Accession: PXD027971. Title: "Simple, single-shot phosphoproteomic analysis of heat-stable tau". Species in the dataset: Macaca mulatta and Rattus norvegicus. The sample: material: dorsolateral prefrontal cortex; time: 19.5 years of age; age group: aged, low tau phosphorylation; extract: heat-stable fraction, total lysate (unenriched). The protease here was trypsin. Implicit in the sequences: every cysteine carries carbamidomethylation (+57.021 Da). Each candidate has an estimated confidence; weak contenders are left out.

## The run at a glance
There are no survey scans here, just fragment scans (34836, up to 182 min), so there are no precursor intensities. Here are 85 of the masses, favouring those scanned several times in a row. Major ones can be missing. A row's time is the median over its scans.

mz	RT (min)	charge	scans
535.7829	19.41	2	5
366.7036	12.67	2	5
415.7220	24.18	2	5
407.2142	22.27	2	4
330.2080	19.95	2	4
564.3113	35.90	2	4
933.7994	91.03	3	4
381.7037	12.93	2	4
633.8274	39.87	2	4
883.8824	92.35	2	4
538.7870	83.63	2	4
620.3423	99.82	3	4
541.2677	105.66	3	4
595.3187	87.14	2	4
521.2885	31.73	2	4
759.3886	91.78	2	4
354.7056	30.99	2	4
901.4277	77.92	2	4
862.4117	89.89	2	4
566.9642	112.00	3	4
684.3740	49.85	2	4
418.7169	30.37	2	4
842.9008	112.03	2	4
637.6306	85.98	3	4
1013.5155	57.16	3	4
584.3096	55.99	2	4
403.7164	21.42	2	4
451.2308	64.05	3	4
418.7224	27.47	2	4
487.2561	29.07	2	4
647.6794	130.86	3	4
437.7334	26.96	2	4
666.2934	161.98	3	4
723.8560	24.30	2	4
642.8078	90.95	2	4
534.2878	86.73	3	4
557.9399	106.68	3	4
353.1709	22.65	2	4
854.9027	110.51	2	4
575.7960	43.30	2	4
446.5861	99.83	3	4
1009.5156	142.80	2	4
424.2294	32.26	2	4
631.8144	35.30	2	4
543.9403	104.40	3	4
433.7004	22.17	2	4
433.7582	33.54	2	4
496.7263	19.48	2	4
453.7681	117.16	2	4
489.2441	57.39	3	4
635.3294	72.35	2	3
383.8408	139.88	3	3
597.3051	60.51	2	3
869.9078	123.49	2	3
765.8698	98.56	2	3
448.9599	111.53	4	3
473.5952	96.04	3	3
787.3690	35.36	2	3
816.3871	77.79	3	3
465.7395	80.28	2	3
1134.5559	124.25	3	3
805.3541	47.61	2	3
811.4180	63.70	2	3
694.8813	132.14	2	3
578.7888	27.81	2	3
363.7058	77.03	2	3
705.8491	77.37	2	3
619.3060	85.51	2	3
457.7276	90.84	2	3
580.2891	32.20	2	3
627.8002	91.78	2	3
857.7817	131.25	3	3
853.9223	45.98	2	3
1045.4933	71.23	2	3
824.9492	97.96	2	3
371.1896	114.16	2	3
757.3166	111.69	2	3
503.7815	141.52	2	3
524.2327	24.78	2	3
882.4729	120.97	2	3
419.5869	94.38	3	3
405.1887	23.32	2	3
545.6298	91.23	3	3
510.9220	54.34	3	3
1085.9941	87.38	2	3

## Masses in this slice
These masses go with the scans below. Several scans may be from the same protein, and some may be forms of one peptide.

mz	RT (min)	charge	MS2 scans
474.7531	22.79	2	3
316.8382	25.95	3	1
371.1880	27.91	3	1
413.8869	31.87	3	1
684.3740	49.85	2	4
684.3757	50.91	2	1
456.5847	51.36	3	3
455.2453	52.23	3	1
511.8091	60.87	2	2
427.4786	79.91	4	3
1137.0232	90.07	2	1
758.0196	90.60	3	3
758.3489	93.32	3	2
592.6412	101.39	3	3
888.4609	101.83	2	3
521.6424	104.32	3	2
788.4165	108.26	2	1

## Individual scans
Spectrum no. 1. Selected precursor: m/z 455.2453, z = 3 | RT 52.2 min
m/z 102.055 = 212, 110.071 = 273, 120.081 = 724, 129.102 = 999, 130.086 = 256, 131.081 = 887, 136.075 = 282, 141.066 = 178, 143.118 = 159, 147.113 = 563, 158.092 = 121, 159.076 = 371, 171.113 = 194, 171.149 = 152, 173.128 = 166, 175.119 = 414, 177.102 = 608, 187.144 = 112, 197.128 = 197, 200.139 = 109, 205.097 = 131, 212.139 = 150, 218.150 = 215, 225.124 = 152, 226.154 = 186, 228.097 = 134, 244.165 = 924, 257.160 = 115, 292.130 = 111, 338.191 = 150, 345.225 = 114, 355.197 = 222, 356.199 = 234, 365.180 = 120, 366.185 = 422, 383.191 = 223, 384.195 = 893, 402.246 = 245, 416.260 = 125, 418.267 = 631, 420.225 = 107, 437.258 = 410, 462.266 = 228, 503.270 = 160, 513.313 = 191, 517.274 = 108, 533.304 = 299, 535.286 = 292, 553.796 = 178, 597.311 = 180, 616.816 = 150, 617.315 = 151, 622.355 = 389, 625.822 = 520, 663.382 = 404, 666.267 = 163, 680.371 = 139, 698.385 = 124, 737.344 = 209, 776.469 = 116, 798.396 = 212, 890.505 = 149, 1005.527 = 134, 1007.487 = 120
Matched peaks: [(147.113, "y1 +K"), (244.165, "y2 +P"), (535.286, "y4 +YQ"), (663.382, "y5 +K"), (776.469, "y6 +I"), (890.505, "y7 +N"), (1005.527, "y8 +D"), (503.270, "y8²⁺"), (553.796, "y9²⁺ +T"), (597.311, "y10²⁺ +S"), (625.822, "y11²⁺ +G"), (171.113, "b2 +IG"), (129.102, "y1-H2O"), (130.086, "y1-NH3"), (226.154, "y2-H2O"), (355.197, "y3-NH3"), (517.274, "y4-H2O"), (616.816, "y11-H2O²⁺"), (143.118, "a2"), (420.225, "int. KYQ"), (533.304, "int. IKYQ"), (136.075, "imm(Y)"), (617.315, "y11-H2O²⁺ isotope")]
Shortlist:
1) IGSTDNIKYQPK (prob. 0.99)
Protein: Microtubule-associated protein (EGK_04746, G7N8T0)

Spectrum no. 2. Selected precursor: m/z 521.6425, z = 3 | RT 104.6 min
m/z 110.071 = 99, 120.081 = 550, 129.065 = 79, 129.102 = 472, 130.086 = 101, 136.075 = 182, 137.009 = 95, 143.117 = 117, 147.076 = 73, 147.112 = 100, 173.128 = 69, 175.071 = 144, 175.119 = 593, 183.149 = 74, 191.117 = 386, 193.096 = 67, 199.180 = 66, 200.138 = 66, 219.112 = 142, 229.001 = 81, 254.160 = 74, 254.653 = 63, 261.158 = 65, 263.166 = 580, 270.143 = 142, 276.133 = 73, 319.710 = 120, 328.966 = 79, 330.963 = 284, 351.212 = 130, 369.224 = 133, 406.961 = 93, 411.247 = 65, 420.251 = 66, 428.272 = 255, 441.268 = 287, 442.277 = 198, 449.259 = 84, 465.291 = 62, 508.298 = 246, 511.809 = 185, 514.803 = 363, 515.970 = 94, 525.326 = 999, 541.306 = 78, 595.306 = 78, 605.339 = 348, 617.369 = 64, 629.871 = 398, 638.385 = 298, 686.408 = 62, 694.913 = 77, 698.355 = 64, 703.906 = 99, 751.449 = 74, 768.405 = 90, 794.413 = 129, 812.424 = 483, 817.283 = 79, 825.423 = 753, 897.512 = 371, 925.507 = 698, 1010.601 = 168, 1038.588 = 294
Matched peaks: [(175.119, "y1 +R"), (428.272, "y3 +PR"), (525.326, "y4 +P"), (263.166, "y4²⁺"), (319.710, "y5²⁺ +L"), (511.809, "y9²⁺"), (638.385, "y11²⁺ +PR"), (175.071, "b2 +SS"), (541.306, "b5 +LPR"), (812.424, "b8 +PSS"), (925.507, "b9 +I"), (1038.588, "b10 +L"), (411.247, "y3-NH3"), (508.298, "y4-NH3"), (254.653, "y4-NH3²⁺"), (629.871, "y11-NH3²⁺"), (686.408, "y12-NH3²⁺"), (270.143, "b3-H2O"), (794.413, "b8-H2O"), (147.076, "a2"), (897.512, "a9"), (1010.601, "a10"), (515.970, "precursor-NH3³⁺"), (254.160, "int. PR"), (351.212, "int. PRP")]
Shortlist:
1) SSLPRPSSILPPRR (prob. 0.99)
Protein: Microtubule-associated protein (EGK_04746, G7N8T0)
Probable second peptide in the scan: AFGYYGPLR (2+), giving b2 219.112, b3 276.133, y4 442.277, y5 605.339, y6 768.405, y7 825.423

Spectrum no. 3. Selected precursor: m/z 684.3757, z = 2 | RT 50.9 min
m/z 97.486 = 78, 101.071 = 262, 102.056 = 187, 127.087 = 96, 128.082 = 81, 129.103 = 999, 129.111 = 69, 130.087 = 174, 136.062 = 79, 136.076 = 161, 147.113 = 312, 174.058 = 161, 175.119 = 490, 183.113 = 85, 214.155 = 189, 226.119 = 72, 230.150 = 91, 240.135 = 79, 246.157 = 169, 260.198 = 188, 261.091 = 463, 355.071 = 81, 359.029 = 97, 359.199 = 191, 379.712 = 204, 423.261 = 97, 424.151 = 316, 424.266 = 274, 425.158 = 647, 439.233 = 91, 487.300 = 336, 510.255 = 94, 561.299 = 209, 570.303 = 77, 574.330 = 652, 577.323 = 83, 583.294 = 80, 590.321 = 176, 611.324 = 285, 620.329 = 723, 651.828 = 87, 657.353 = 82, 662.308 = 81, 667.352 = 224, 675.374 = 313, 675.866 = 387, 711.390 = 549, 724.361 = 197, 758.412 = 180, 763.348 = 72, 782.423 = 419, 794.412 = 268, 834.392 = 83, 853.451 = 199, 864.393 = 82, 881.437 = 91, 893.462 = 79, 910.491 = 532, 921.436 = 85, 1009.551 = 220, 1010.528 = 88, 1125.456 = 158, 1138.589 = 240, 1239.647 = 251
Matched peaks: [(147.113, "y1 +K"), (487.300, "y4 +PSR"), (574.330, "y5 +S"), (711.390, "y6 +H"), (782.423, "y7 +A"), (910.491, "y8 +Q"), (1009.551, "y9 +V"), (1138.589, "y10 +E"), (1239.647, "y11 +T"), (620.329, "y11²⁺"), (230.150, "b2 +KT"), (359.199, "b3 +E"), (657.353, "b6 +VQA"), (794.412, "b7 +H"), (881.437, "b8 +S"), (611.324, "b11²⁺ +PSR"), (129.103, "y1-H2O"), (130.087, "y1-NH3"), (893.462, "y8-NH3"), (561.299, "y10-NH3²⁺"), (853.451, "a8"), (675.374, "precursor-H2O²⁺"), (675.866, "precursor-NH3²⁺"), (101.071, "imm(Q)"), (102.056, "imm(E)")]
Shortlist:
1) KTEVQAHSPSRK (prob. 0.99)
Protein: Microtubule-associated protein (EGK_04746, G7N8T0)

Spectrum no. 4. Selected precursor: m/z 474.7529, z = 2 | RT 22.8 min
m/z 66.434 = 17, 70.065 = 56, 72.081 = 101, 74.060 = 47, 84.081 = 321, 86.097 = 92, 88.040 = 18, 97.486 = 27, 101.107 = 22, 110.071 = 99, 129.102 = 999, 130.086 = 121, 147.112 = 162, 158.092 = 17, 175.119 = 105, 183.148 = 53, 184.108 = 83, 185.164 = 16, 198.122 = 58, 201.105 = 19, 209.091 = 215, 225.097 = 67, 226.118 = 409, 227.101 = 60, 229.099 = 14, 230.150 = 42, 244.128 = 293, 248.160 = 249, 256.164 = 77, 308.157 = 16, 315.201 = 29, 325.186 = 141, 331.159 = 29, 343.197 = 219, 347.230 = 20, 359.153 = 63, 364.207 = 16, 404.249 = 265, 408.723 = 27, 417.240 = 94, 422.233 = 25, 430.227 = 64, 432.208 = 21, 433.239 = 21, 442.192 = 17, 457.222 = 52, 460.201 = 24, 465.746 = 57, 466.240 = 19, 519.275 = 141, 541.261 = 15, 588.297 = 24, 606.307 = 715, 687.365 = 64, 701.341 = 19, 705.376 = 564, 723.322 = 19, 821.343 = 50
Matched peaks: [(147.112, "y1 +K"), (248.160, "y2 +T"), (347.230, "y3 +V"), (404.249, "y4 +G"), (519.275, "y5 +D"), (606.307, "y6 +S"), (705.376, "y7 +V"), (417.240, "y8²⁺ +K"), (244.128, "b2 +DK"), (343.197, "b3 +V"), (430.227, "b4 +S"), (701.341, "b7 +DGV"), (129.102, "y1-H2O"), (130.086, "y1-NH3"), (230.150, "y2-H2O"), (588.297, "y6-H2O"), (687.365, "y7-H2O"), (408.723, "y8-NH3²⁺"), (226.118, "b2-H2O"), (227.101, "b2-NH3"), (325.186, "b3-H2O"), (88.040, "a1"), (315.201, "a3"), (465.746, "precursor-H2O²⁺"), (466.240, "precursor-NH3²⁺"), (359.153, "int. VSDG"), (72.081, "imm(V)"), (74.060, "imm(T)"), (84.081, "imm(K-NH3)"), (101.107, "imm(K)")]
Shortlist:
1) DKVSDGVTK (prob. 0.99)
Protein: Microtubule-associated protein (EGK_04746, G7N8T0)

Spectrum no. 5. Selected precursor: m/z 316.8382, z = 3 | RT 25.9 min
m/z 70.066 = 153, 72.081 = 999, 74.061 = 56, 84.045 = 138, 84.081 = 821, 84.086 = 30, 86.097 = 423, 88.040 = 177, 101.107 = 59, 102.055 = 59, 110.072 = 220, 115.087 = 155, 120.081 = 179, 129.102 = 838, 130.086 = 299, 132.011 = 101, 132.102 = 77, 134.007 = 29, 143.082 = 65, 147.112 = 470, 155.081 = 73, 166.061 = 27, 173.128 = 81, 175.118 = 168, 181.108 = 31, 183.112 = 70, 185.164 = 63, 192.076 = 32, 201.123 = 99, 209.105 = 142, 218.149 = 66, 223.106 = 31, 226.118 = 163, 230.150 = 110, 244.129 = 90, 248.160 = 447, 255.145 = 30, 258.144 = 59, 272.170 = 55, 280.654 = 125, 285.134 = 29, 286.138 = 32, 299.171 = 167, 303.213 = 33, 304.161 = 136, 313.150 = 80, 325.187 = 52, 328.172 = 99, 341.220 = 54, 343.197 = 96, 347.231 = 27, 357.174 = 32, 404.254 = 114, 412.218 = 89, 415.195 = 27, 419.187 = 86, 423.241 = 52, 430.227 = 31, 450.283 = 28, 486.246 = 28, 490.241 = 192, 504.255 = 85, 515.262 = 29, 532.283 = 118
The same neutral mass as scan 4, in a different charge state, but 3 min later. Shared peaks include that scan's b2, b3, b4, y1, y2, y3 and y4.
Matched peaks: [(147.112, "y1 +K"), (74.061, "y1²⁺"), (248.160, "y2 +T"), (347.231, "y3 +V"), (404.254, "y4 +G"), (244.129, "b2 +DK"), (343.197, "b3 +V"), (430.227, "b4 +S"), (129.102, "y1-H2O"), (130.086, "y1-NH3"), (230.150, "y2-H2O"), (226.118, "b2-H2O"), (325.187, "b3-H2O"), (412.218, "b4-H2O"), (88.040, "a1"), (258.144, "int. GVT"), (72.081, "imm(V)"), (84.081, "imm(K-NH3)"), (101.107, "imm(K)")]
Shortlist:
1) DKVSDGVTK (prob. 0.99)
Protein: Microtubule-associated protein (EGK_04746, G7N8T0)

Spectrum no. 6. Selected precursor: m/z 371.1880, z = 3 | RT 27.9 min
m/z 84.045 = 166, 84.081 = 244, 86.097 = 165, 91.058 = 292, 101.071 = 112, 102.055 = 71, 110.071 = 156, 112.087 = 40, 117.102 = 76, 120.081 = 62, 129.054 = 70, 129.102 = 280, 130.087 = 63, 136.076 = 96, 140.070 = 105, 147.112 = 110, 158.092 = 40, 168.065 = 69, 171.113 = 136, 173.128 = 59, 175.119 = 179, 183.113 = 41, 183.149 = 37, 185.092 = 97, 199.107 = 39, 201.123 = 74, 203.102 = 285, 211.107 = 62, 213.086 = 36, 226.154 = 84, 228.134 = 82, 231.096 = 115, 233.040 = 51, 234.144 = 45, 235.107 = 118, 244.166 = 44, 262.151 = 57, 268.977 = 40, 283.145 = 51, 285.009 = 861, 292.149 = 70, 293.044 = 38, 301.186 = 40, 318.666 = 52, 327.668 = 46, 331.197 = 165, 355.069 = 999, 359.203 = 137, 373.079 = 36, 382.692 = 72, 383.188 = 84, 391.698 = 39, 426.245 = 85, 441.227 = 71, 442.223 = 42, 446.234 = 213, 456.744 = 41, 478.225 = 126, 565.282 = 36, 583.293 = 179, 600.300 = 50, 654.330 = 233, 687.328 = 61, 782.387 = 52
Matched peaks: [(175.119, "y1 +R"), (262.151, "y2 +S"), (359.203, "y3 +P"), (446.234, "y4 +S"), (583.293, "y5 +H"), (292.149, "y5²⁺"), (654.330, "y6 +A"), (327.668, "y6²⁺"), (782.387, "y7 +Q"), (391.698, "y7²⁺"), (441.227, "y8²⁺ +V"), (231.096, "b2 +TE"), (158.092, "y1-NH3"), (565.282, "y5-H2O"), (283.145, "y5-H2O²⁺"), (318.666, "y6-H2O²⁺"), (382.692, "y7-H2O²⁺"), (383.188, "y7-NH3²⁺"), (213.086, "b2-H2O"), (203.102, "a2"), (84.045, "imm(E-H2O)"), (101.071, "imm(Q)"), (102.055, "imm(E)"), (110.071, "imm(H)"), (112.087, "imm(R-NH3)")]
Shortlist:
1) TEVQAHSPSR (prob. 0.99)
Protein: Microtubule-associated protein (EGK_04746, G7N8T0)

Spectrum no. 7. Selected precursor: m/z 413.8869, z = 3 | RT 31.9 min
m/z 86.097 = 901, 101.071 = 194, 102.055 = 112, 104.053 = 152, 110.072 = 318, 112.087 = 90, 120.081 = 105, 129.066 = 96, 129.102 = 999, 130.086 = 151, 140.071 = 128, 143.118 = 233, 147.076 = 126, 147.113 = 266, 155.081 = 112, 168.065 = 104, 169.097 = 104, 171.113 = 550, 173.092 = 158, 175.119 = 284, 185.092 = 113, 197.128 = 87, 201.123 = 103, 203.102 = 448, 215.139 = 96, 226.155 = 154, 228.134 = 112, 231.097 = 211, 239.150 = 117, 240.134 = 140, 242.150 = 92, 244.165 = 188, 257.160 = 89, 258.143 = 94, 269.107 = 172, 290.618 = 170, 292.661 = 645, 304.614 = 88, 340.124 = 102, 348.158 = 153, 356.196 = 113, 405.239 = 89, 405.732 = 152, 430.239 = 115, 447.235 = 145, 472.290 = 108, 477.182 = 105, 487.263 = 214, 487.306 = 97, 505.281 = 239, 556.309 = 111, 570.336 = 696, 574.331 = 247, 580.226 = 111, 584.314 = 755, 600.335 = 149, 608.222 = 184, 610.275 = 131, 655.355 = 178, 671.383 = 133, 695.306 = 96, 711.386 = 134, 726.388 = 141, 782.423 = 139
Against scan 6, the neutral mass is about 128.10 Da heavier. Shared peaks include that scan's b2. Moved by the same mass, divided by the ion's charge: scan 6's y3 to 487.306 (y4 here), y4 to 574.331 (y5 here), y5 to 711.386 (y6 here), y5²⁺ to 356.196 (y6²⁺ here), y6 to 782.423 (y7 here).
Matched peaks: [(147.113, "y1 +K"), (487.306, "y4 +PSR"), (574.331, "y5 +S"), (711.386, "y6 +H"), (356.196, "y6²⁺"), (782.423, "y7 +A"), (505.281, "y9²⁺ +VQ"), (231.097, "b2 +TE"), (129.102, "y1-H2O"), (130.086, "y1-NH3"), (447.235, "y8-NH3²⁺"), (203.102, "a2"), (101.071, "imm(Q)"), (102.055, "imm(E)"), (110.072, "imm(H)"), (112.087, "imm(R-NH3)")]
Shortlist:
1) TEVQAHSPSRK (prob. 0.99)
Protein: Microtubule-associated protein (EGK_04746, G7N8T0)

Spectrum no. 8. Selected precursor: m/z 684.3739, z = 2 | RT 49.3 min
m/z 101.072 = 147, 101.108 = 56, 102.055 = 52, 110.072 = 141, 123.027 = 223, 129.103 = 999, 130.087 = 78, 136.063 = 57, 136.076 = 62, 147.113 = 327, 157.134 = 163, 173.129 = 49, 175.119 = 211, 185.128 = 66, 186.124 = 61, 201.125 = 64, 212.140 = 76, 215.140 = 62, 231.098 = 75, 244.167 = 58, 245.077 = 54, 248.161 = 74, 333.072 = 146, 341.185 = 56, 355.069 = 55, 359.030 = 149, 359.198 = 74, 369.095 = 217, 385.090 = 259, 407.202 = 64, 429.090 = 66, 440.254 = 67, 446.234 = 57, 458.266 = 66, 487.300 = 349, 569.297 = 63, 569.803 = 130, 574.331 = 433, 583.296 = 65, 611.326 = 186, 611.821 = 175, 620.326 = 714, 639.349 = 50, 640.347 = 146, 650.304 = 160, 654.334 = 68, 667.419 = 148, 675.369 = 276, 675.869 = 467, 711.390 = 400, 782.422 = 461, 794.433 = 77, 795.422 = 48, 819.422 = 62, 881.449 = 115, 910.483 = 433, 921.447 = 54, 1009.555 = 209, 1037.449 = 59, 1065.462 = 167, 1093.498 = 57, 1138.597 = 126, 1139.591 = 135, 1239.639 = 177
The same precursor as scan 3, but 2 min earlier. The peaks in common include that scan's y5, y6, y7, y8, y9, y10, y11 and y11²⁺.
Matched peaks: [(147.113, "y1 +K"), (487.300, "y4 +PSR"), (574.331, "y5 +S"), (711.390, "y6 +H"), (782.422, "y7 +A"), (910.483, "y8 +Q"), (1009.555, "y9 +V"), (1138.597, "y10 +E"), (569.803, "y10²⁺"), (1239.639, "y11 +T"), (620.326, "y11²⁺"), (458.266, "b4"), (881.449, "b8"), (611.326, "b11²⁺ +PSR"), (129.103, "y1-H2O"), (130.087, "y1-NH3"), (611.821, "y11-NH3²⁺"), (212.140, "b2-H2O"), (341.185, "b3-H2O"), (440.254, "b4-H2O"), (569.297, "b5-NH3"), (639.349, "b6-H2O"), (101.108, "a1"), (675.369, "precursor-H2O²⁺"), (675.869, "precursor-NH3²⁺"), (231.098, "int. TE"), (101.072, "imm(Q)"), (102.055, "imm(E)"), (110.072, "imm(H)"), (1139.591, "y10 isotope")]
Shortlist:
1) KTEVQAHSPSRK (prob. 0.99)
Protein: Microtubule-associated protein (EGK_04746, G7N8T0)

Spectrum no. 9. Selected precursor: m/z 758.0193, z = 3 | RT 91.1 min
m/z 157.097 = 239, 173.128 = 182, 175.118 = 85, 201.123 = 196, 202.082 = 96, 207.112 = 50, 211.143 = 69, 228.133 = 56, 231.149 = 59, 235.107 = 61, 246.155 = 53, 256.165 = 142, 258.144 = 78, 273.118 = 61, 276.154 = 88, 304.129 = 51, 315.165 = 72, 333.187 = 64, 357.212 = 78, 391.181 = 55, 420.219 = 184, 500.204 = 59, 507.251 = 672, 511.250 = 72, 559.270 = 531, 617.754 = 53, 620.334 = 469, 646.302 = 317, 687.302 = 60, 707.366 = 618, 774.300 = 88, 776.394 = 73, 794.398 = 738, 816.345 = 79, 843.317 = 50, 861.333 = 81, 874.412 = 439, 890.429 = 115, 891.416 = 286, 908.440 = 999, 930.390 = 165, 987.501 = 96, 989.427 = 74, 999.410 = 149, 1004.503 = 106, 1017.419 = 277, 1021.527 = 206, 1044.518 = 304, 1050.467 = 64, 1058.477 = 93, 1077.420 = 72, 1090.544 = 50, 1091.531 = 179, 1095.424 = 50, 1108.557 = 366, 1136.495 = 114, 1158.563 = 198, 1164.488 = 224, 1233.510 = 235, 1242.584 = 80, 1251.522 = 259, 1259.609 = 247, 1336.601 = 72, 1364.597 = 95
Matched peaks: [(175.118, "y1 +R"), (246.155, "y2 +A"), (333.187, "y3 +S"), (420.219, "y4 +S"), (507.251, "y5 +S"), (620.334, "y6 +L"), (707.366, "y7 +S"), (794.398, "y8 +S"), (908.440, "y9 +N"), (1021.527, "y10 +L"), (1108.557, "y11 +S"), (1058.477, "y20²⁺"), (157.097, "b2 +GV"), (687.302, "b7"), (816.345, "b8 +E"), (930.390, "b9 +N"), (1017.419, "b10 +S"), (1164.488, "b11 +F"), (1251.522, "b12 +S"), (1364.597, "b13 +L"), (776.394, "y8-H2O"), (890.429, "y9-H2O"), (891.416, "y9-NH3"), (1004.503, "y10-NH3"), (1090.544, "y11-H2O"), (1091.531, "y11-NH3"), (999.410, "b10-H2O"), (500.204, "b10-H2O²⁺"), (1233.510, "b12-H2O"), (617.754, "b12-NH3²⁺"), (989.427, "a10"), (1136.495, "a11"), (1336.601, "a13"), (173.128, "int. SL-CO"), (201.123, "int. SL"), (202.082, "int. NS"), (207.112, "int. SF-CO"), (228.133, "int. LN"), (235.107, "int. SF"), (315.165, "int. SLN")]
Shortlist:
1) GVSGDRDENSFSLNSSLSSSAR (prob. 0.99)
Protein: Microtubule-associated protein (EGK_04746, G7N8T0)

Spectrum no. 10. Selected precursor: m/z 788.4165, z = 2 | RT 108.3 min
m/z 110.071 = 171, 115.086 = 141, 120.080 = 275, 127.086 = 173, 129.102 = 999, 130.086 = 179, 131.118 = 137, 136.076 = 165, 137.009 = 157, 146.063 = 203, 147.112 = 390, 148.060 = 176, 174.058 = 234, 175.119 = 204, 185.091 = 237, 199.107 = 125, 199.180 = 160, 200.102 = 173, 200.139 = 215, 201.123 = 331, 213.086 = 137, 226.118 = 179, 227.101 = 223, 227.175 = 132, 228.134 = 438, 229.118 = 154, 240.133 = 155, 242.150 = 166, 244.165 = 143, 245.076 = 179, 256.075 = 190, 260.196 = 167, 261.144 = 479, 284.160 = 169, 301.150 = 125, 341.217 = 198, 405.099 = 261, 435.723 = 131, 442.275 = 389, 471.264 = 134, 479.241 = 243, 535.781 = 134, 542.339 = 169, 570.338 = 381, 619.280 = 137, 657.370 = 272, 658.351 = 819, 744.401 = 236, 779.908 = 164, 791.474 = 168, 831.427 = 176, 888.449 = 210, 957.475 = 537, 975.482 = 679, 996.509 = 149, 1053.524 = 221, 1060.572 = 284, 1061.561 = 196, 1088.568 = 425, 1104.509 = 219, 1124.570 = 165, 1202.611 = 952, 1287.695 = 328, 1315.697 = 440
Matched peaks: [(148.060, "y1 +E"), (261.144, "y2 +L"), (471.264, "b4"), (570.338, "b5 +V"), (657.370, "b6 +S"), (744.401, "b7 +S"), (831.427, "b8 +S"), (888.449, "b9 +G"), (975.482, "b10 +S"), (1088.568, "b11 +I"), (1202.611, "b12 +N"), (1315.697, "b13 +L"), (658.351, "b13²⁺"), (435.723, "b9-H2O²⁺"), (957.475, "b10-H2O"), (479.241, "b10-H2O²⁺"), (535.781, "b11-H2O²⁺"), (542.339, "a5"), (1060.572, "a11"), (1287.695, "a13"), (779.908, "precursor-NH3²⁺"), (301.150, "int. SNV"), (341.217, "int. INL")]
Shortlist:
1) RLSNVSSSGSINLLE (prob. 0.99)
Protein: Microtubule-associated protein (EGK_04746, G7N8T0)

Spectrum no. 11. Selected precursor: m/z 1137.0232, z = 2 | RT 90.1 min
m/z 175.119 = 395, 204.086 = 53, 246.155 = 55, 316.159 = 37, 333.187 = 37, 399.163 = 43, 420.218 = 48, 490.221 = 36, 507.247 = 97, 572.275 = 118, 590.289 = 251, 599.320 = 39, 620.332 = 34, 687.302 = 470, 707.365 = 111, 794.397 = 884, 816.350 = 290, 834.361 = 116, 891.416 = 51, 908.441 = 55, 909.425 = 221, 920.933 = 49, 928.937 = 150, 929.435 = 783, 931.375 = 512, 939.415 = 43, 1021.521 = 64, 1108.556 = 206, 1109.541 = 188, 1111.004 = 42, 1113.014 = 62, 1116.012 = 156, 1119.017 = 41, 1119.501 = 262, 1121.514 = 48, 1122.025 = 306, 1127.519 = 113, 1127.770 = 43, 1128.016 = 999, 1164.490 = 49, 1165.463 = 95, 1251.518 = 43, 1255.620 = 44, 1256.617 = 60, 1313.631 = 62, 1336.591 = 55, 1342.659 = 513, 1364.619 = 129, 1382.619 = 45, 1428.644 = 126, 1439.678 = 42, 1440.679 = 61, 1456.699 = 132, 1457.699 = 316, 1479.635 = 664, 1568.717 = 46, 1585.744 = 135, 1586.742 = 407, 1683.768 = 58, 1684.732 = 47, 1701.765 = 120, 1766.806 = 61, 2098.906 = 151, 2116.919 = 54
Matched peaks: [(175.119, "y1 +R"), (246.155, "y2 +A"), (333.187, "y3 +S"), (420.218, "y4 +S"), (507.247, "y5 +S"), (620.332, "y6 +L"), (707.365, "y7 +S"), (794.397, "y8 +S"), (908.441, "y9 +N"), (1021.521, "y10 +L"), (1108.556, "y11 +S"), (1255.620, "y12 +F"), (1342.659, "y13 +S"), (1457.699, "y14 +N(deam)"), (1586.742, "y15 +E"), (1701.765, "y16 +D"), (929.435, "y17²⁺ +R"), (2116.919, "y20 +SGD"), (572.275, "b6"), (687.302, "b7 +D"), (816.350, "b8 +E"), (931.375, "b9 +N(deam)"), (1165.463, "b11 +SF"), (1479.635, "b14 +SLN"), (1766.806, "b17 +SSL"), (2098.906, "b21"), (316.159, "y3-NH3"), (490.221, "y5-NH3"), (891.416, "y9-NH3"), (1439.678, "y14-H2O"), (1440.679, "y14-NH3"), (1568.717, "y15-H2O"), (1683.768, "y16-H2O"), (1684.732, "y16-NH3"), (920.933, "y17-NH3²⁺"), (1128.016, "precursor-H2O²⁺"), (1256.617, "y12 isotope")]
Shortlist:
1) GVSGDRDEN(deam)SFSLNSSLSSSAR (prob. 0.50)
2) GVSGDRDENSFSLNSSLSSSAR with an M+1 precursor (prob. 0.45)
Protein: Microtubule-associated protein (EGK_04746, G7N8T0)

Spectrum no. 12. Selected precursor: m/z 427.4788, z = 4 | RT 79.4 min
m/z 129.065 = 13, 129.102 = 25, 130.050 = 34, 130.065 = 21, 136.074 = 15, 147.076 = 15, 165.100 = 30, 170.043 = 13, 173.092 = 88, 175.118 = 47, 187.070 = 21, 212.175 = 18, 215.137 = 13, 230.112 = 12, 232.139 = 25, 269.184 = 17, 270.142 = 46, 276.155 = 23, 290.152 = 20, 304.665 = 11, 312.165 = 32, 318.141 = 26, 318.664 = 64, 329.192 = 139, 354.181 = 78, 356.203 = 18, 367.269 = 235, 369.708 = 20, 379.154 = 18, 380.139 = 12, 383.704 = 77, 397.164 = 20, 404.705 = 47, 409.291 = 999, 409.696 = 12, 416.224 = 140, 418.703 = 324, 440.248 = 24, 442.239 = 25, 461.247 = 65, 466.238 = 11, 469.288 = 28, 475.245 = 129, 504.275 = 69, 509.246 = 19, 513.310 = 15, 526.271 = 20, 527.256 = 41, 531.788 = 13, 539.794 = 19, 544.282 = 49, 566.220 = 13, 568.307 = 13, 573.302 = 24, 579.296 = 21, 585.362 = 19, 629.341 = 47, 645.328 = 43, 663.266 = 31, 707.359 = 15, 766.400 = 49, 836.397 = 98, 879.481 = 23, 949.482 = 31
Matched peaks: [(175.118, "y1 +R"), (232.139, "y2 +G"), (329.192, "y3 +P"), (165.100, "y3²⁺"), (416.224, "y4 +S"), (544.282, "y5 +Q"), (645.328, "y6 +T"), (442.239, "b4"), (579.296, "b5 +H"), (290.152, "b5²⁺"), (318.664, "b6²⁺ +G"), (707.359, "b7 +A"), (354.181, "b7²⁺"), (836.397, "b8 +E"), (418.703, "b8²⁺"), (949.482, "b9 +I"), (475.245, "b9²⁺"), (531.788, "b10²⁺ +I"), (312.165, "y3-NH3"), (526.271, "y5-H2O"), (527.256, "y5-NH3"), (409.696, "b8-H2O²⁺"), (466.238, "b9-H2O²⁺"), (573.302, "b11-H2O²⁺")]
Shortlist:
1) ARVDHGAEIITQSPGR (prob. 0.99)
Protein: Microtubule-associated protein (EGK_04746, G7N8T0)

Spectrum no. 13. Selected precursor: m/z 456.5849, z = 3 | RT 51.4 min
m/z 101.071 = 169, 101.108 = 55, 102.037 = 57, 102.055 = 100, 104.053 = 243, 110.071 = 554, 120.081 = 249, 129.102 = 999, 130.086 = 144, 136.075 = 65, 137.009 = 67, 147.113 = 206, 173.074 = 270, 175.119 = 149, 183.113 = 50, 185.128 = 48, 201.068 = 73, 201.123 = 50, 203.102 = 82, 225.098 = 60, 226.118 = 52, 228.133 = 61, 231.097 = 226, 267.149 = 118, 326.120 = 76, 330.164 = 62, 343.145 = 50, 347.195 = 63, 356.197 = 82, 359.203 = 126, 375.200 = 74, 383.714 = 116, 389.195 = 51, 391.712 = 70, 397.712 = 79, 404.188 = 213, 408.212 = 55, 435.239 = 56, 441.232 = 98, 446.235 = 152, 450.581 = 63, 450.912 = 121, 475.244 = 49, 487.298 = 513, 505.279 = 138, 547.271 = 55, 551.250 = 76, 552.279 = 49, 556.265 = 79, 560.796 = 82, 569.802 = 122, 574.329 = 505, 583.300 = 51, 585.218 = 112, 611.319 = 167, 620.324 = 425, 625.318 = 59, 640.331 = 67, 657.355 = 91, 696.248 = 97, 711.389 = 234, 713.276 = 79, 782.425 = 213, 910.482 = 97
Same neutral mass as scan 8, at another charge, but 2 min later. The peaks in common include scan 8's y1, y4, y5, y6, y7, y8, y10²⁺ and y11²⁺.
Matched peaks: [(147.113, "y1 +K"), (487.298, "y4 +PSR"), (574.329, "y5 +S"), (711.389, "y6 +H"), (356.197, "y6²⁺"), (782.425, "y7 +A"), (391.712, "y7²⁺"), (910.482, "y8 +Q"), (505.279, "y9²⁺ +V"), (569.802, "y10²⁺ +E"), (620.324, "y11²⁺ +T"), (657.355, "b6"), (397.712, "b7²⁺ +H"), (611.319, "b11²⁺"), (129.102, "y1-H2O"), (130.086, "y1-NH3"), (347.195, "y6-H2O²⁺"), (560.796, "y10-H2O²⁺"), (640.331, "b6-NH3"), (389.195, "b7-NH3²⁺"), (101.108, "a1"), (450.581, "precursor-H2O³⁺"), (450.912, "precursor-NH3³⁺"), (203.102, "int. TE-CO"), (225.098, "int. HS"), (228.133, "int. VQ"), (231.097, "int. TE"), (330.164, "int. TEV"), (101.071, "imm(Q)"), (102.055, "imm(E)"), (110.071, "imm(H)")]
Shortlist:
1) KTEVQAHSPSRK (prob. 0.99)
Protein: Microtubule-associated protein (EGK_04746, G7N8T0)

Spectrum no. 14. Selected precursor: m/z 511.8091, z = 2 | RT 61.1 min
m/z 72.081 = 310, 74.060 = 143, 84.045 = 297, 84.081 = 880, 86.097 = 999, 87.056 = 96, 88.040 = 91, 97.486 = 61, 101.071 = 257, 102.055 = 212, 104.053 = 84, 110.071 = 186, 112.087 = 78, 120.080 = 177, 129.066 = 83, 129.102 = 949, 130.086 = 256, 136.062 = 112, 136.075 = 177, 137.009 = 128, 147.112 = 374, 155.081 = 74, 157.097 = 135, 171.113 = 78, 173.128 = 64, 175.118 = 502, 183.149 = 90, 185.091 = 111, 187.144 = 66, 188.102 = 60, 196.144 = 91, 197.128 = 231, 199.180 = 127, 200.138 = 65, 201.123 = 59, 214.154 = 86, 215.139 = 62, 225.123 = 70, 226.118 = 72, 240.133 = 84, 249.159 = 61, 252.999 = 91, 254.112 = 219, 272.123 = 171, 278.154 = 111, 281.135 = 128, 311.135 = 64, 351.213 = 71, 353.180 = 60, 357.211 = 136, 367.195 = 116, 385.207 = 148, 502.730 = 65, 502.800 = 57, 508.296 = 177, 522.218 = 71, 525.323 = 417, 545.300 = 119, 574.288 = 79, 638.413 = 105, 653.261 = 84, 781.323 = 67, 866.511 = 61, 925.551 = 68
Against scan 2, the neutral mass is about 540.30 Da lighter. Recurring here: scan 2's y1 and y4. Shifted by that mass: scan 2's b8 to 272.123 (b3 here), b9 to 385.207 (b4 here).
Matched peaks: [(175.118, "y1 +R"), (525.323, "y4 +PPR"), (638.413, "y5 +L"), (925.551, "y8 +SSI"), (185.091, "b2 +PS"), (272.123, "b3 +S"), (385.207, "b4 +I"), (508.296, "y4-NH3"), (254.112, "b3-H2O"), (367.195, "b4-H2O"), (157.097, "a2"), (357.211, "a4"), (502.800, "precursor-H2O²⁺"), (351.213, "int. PPR"), (86.097, "imm(L/I)"), (112.087, "imm(R-NH3)")]
Shortlist:
1) PSSILPPRR (prob. 0.99)
Protein: Microtubule-associated protein (EGK_04746, G7N8T0)

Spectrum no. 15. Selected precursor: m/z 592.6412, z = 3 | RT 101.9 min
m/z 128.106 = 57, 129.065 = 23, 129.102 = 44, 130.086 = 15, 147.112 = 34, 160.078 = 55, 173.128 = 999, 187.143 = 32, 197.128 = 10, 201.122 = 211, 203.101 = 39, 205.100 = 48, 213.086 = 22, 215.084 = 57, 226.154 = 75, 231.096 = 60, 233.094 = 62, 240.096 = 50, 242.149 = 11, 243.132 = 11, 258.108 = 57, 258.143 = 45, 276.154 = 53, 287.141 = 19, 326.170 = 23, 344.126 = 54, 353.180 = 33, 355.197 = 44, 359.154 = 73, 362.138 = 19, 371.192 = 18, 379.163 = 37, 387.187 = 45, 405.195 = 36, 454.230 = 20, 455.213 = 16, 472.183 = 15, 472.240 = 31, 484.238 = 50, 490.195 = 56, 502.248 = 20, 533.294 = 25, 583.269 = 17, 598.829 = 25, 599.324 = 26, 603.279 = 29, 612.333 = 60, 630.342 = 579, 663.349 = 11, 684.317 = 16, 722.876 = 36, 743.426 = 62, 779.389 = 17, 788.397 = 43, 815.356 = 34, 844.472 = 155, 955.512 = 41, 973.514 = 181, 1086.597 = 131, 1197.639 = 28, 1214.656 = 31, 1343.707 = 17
Matched peaks: [(147.112, "y1 +K"), (276.154, "y2 +E"), (405.195, "y3 +E"), (203.101, "y3²⁺"), (533.294, "y4 +K"), (630.342, "y5 +P"), (743.426, "y6 +I"), (844.472, "y7 +T"), (973.514, "y8 +E"), (1086.597, "y9 +L"), (1214.656, "y10 +Q"), (1343.707, "y11 +E"), (722.876, "y12²⁺ +T"), (788.397, "y13²⁺ +M"), (201.122, "b2 +SI"), (129.102, "y1-H2O"), (130.086, "y1-NH3"), (258.143, "y2-H2O"), (387.187, "y3-H2O"), (612.333, "y5-H2O"), (955.512, "y8-H2O"), (1197.639, "y10-NH3"), (598.829, "y10-H2O²⁺"), (599.324, "y10-NH3²⁺"), (663.349, "y11-H2O²⁺"), (779.389, "y13-H2O²⁺"), (173.128, "a2"), (205.100, "int. MT-CO"), (213.086, "int. TE-H2O"), (215.084, "int. MT-H2O"), (226.154, "int. PK"), (231.096, "int. TE"), (233.094, "int. MT"), (240.096, "int. EQ-H2O"), (242.149, "int. QL"), (243.132, "int. LE"), (258.108, "int. EQ"), (344.126, "int. MTE-H2O"), (353.180, "int. EQL-H2O"), (355.197, "int. PKE"), (359.154, "int. TEQ"), (362.138, "int. MTE"), (371.192, "int. EQL"), (472.240, "int. TEQL"), (484.238, "int. PKEE"), (490.195, "int. MTEQ")]
Shortlist:
1) SIMTEQLETIPKEEK (prob. 0.99)
Protein: Microtubule-associated protein (EGK_04746, G7N8T0)

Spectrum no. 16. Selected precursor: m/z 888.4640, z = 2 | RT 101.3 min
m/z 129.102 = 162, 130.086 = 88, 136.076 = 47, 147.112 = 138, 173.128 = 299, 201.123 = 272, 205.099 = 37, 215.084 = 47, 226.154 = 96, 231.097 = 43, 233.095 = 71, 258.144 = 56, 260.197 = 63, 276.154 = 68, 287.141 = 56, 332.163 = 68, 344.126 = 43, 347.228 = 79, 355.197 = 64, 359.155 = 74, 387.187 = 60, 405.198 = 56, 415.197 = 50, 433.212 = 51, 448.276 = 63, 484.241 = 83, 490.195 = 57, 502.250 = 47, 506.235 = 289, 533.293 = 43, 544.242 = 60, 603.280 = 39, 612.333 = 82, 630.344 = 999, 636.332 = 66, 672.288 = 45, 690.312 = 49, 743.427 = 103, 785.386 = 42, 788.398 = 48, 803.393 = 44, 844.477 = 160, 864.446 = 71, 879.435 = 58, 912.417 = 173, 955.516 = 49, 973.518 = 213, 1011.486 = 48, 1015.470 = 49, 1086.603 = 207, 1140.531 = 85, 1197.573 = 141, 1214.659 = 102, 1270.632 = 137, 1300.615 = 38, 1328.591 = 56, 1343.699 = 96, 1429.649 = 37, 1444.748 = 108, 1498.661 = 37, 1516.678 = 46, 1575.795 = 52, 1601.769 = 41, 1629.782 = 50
The same neutral mass as scan 15, in a different charge state. The peaks in common include that scan's y5, y6, y7, y8, y9, y10, y11 and y13²⁺.
Matched peaks: [(147.112, "y1 +K"), (276.154, "y2 +E"), (405.198, "y3 +E"), (533.293, "y4 +K"), (630.344, "y5 +P"), (743.427, "y6 +I"), (844.477, "y7 +T"), (973.518, "y8 +E"), (1086.603, "y9 +L"), (1214.659, "y10 +Q"), (1343.699, "y11 +E"), (1444.748, "y12 +T"), (1575.795, "y13 +M"), (788.398, "y13²⁺"), (201.123, "b2 +SI"), (332.163, "b3 +M"), (433.212, "b4 +T"), (690.312, "b6 +EQ"), (803.393, "b7 +L"), (129.102, "y1-H2O"), (130.086, "y1-NH3"), (258.144, "y2-H2O"), (387.187, "y3-H2O"), (612.333, "y5-H2O"), (955.516, "y8-H2O"), (415.197, "b4-H2O"), (544.242, "b5-H2O"), (785.386, "b7-H2O"), (1015.470, "b9-H2O"), (173.128, "a2"), (205.099, "int. MT-CO"), (215.084, "int. MT-H2O"), (226.154, "int. PK"), (231.097, "int. TE"), (233.095, "int. MT"), (355.197, "int. PKE"), (359.155, "int. TEQ"), (484.241, "int. PKEE"), (490.195, "int. MTEQ")]
Shortlist:
1) SIMTEQLETIPKEEK (prob. 0.90)
Protein: Microtubule-associated protein (EGK_04746, G7N8T0)

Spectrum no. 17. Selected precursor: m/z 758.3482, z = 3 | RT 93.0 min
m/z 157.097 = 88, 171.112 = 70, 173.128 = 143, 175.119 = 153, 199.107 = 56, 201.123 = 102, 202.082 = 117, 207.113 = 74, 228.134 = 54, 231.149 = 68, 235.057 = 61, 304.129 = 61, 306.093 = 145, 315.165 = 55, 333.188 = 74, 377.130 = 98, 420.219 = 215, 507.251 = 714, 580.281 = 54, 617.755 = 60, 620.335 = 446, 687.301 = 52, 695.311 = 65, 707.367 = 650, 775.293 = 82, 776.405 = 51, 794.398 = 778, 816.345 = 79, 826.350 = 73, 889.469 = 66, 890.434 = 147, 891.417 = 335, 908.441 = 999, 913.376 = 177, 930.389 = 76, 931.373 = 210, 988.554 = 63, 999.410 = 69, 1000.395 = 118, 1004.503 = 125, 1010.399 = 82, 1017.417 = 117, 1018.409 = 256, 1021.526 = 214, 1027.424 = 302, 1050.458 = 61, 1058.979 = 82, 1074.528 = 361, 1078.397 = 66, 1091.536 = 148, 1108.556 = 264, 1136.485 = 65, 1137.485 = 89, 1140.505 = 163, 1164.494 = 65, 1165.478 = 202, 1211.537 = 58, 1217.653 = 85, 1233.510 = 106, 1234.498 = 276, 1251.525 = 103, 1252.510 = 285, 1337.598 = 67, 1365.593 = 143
Relative to scan 9, this peptide measures about 0.99 Da heavier. Shared peaks include that scan's y4, y5, y6, y7, y8, y9, y10 and y11. Shifted by that mass: that scan's b9 to 931.373, b10 to 1018.409, b11 to 1165.478, b12 to 1252.510, b13 to 1365.593.
Matched peaks: [(175.119, "y1 +R"), (333.188, "y3 +SA"), (420.219, "y4 +S"), (507.251, "y5 +S"), (620.335, "y6 +L"), (707.367, "y7 +S"), (794.398, "y8 +S"), (908.441, "y9 +N"), (1021.526, "y10 +L"), (1108.556, "y11 +S"), (1058.979, "y20²⁺"), (157.097, "b2 +GV"), (687.301, "b7"), (816.345, "b8 +E"), (931.373, "b9 +N(deam)"), (1018.409, "b10 +S"), (1165.478, "b11 +F"), (1252.510, "b12 +S"), (1365.593, "b13 +L"), (890.434, "y9-H2O"), (891.417, "y9-NH3"), (1004.503, "y10-NH3"), (1091.536, "y11-NH3"), (1050.458, "y20-NH3²⁺"), (1000.395, "b10-H2O"), (1234.498, "b12-H2O"), (617.755, "b12-H2O²⁺"), (1137.485, "a11"), (1337.598, "a13"), (173.128, "int. SL-CO"), (201.123, "int. SL"), (202.082, "int. NS"), (228.134, "int. LN"), (315.165, "int. SLN")]
Shortlist:
1) GVSGDRDEN(deam)SFSLNSSLSSSAR (prob. 0.95)
Protein: Microtubule-associated protein (EGK_04746, G7N8T0)

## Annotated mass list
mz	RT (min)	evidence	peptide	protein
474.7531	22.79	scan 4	DKVSDGVTK	Microtubule-associated protein (G7N8T0)
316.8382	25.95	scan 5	DKVSDGVTK	Microtubule-associated protein (G7N8T0)
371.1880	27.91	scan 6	TEVQAHSPSR	Microtubule-associated protein (G7N8T0)
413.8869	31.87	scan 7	TEVQAHSPSRK	Microtubule-associated protein (G7N8T0)
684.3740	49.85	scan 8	KTEVQAHSPSRK	Microtubule-associated protein (G7N8T0)
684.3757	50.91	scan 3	KTEVQAHSPSRK	Microtubule-associated protein (G7N8T0)
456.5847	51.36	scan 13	KTEVQAHSPSRK	Microtubule-associated protein (G7N8T0)
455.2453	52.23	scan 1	IGSTDNIKYQPK	Microtubule-associated protein (G7N8T0)
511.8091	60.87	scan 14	PSSILPPRR	Microtubule-associated protein (G7N8T0)
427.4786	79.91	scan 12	ARVDHGAEIITQSPGR	Microtubule-associated protein (G7N8T0)
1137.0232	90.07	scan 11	GVSGDRDEN(deam)SFSLNSSLSSSAR (uncertain)	Microtubule-associated protein (G7N8T0)
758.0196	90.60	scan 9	GVSGDRDENSFSLNSSLSSSAR	Microtubule-associated protein (G7N8T0)
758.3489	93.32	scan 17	GVSGDRDEN(deam)SFSLNSSLSSSAR	Microtubule-associated protein (G7N8T0)
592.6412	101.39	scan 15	SIMTEQLETIPKEEK	Microtubule-associated protein (G7N8T0)
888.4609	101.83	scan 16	SIMTEQLETIPKEEK	Microtubule-associated protein (G7N8T0)
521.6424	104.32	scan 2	SSLPRPSSILPPRR	Microtubule-associated protein (G7N8T0)
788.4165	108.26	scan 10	RLSNVSSSGSINLLE	Microtubule-associated protein (G7N8T0)

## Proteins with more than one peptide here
- Scans 1, 2, 3, 4, 5, 6, 7, 8, 9, 10, 11, 12, 13, 14, 15, 16 and 17: 11 peptides of Microtubule-associated protein (EGK_04746, G7N8T0). These scans cover residues 1398-1412, 1473-1484, 1525-1533, 1539-1574, 1677-1688, 1770-1785 and 1793-1807 of its 1827 residues.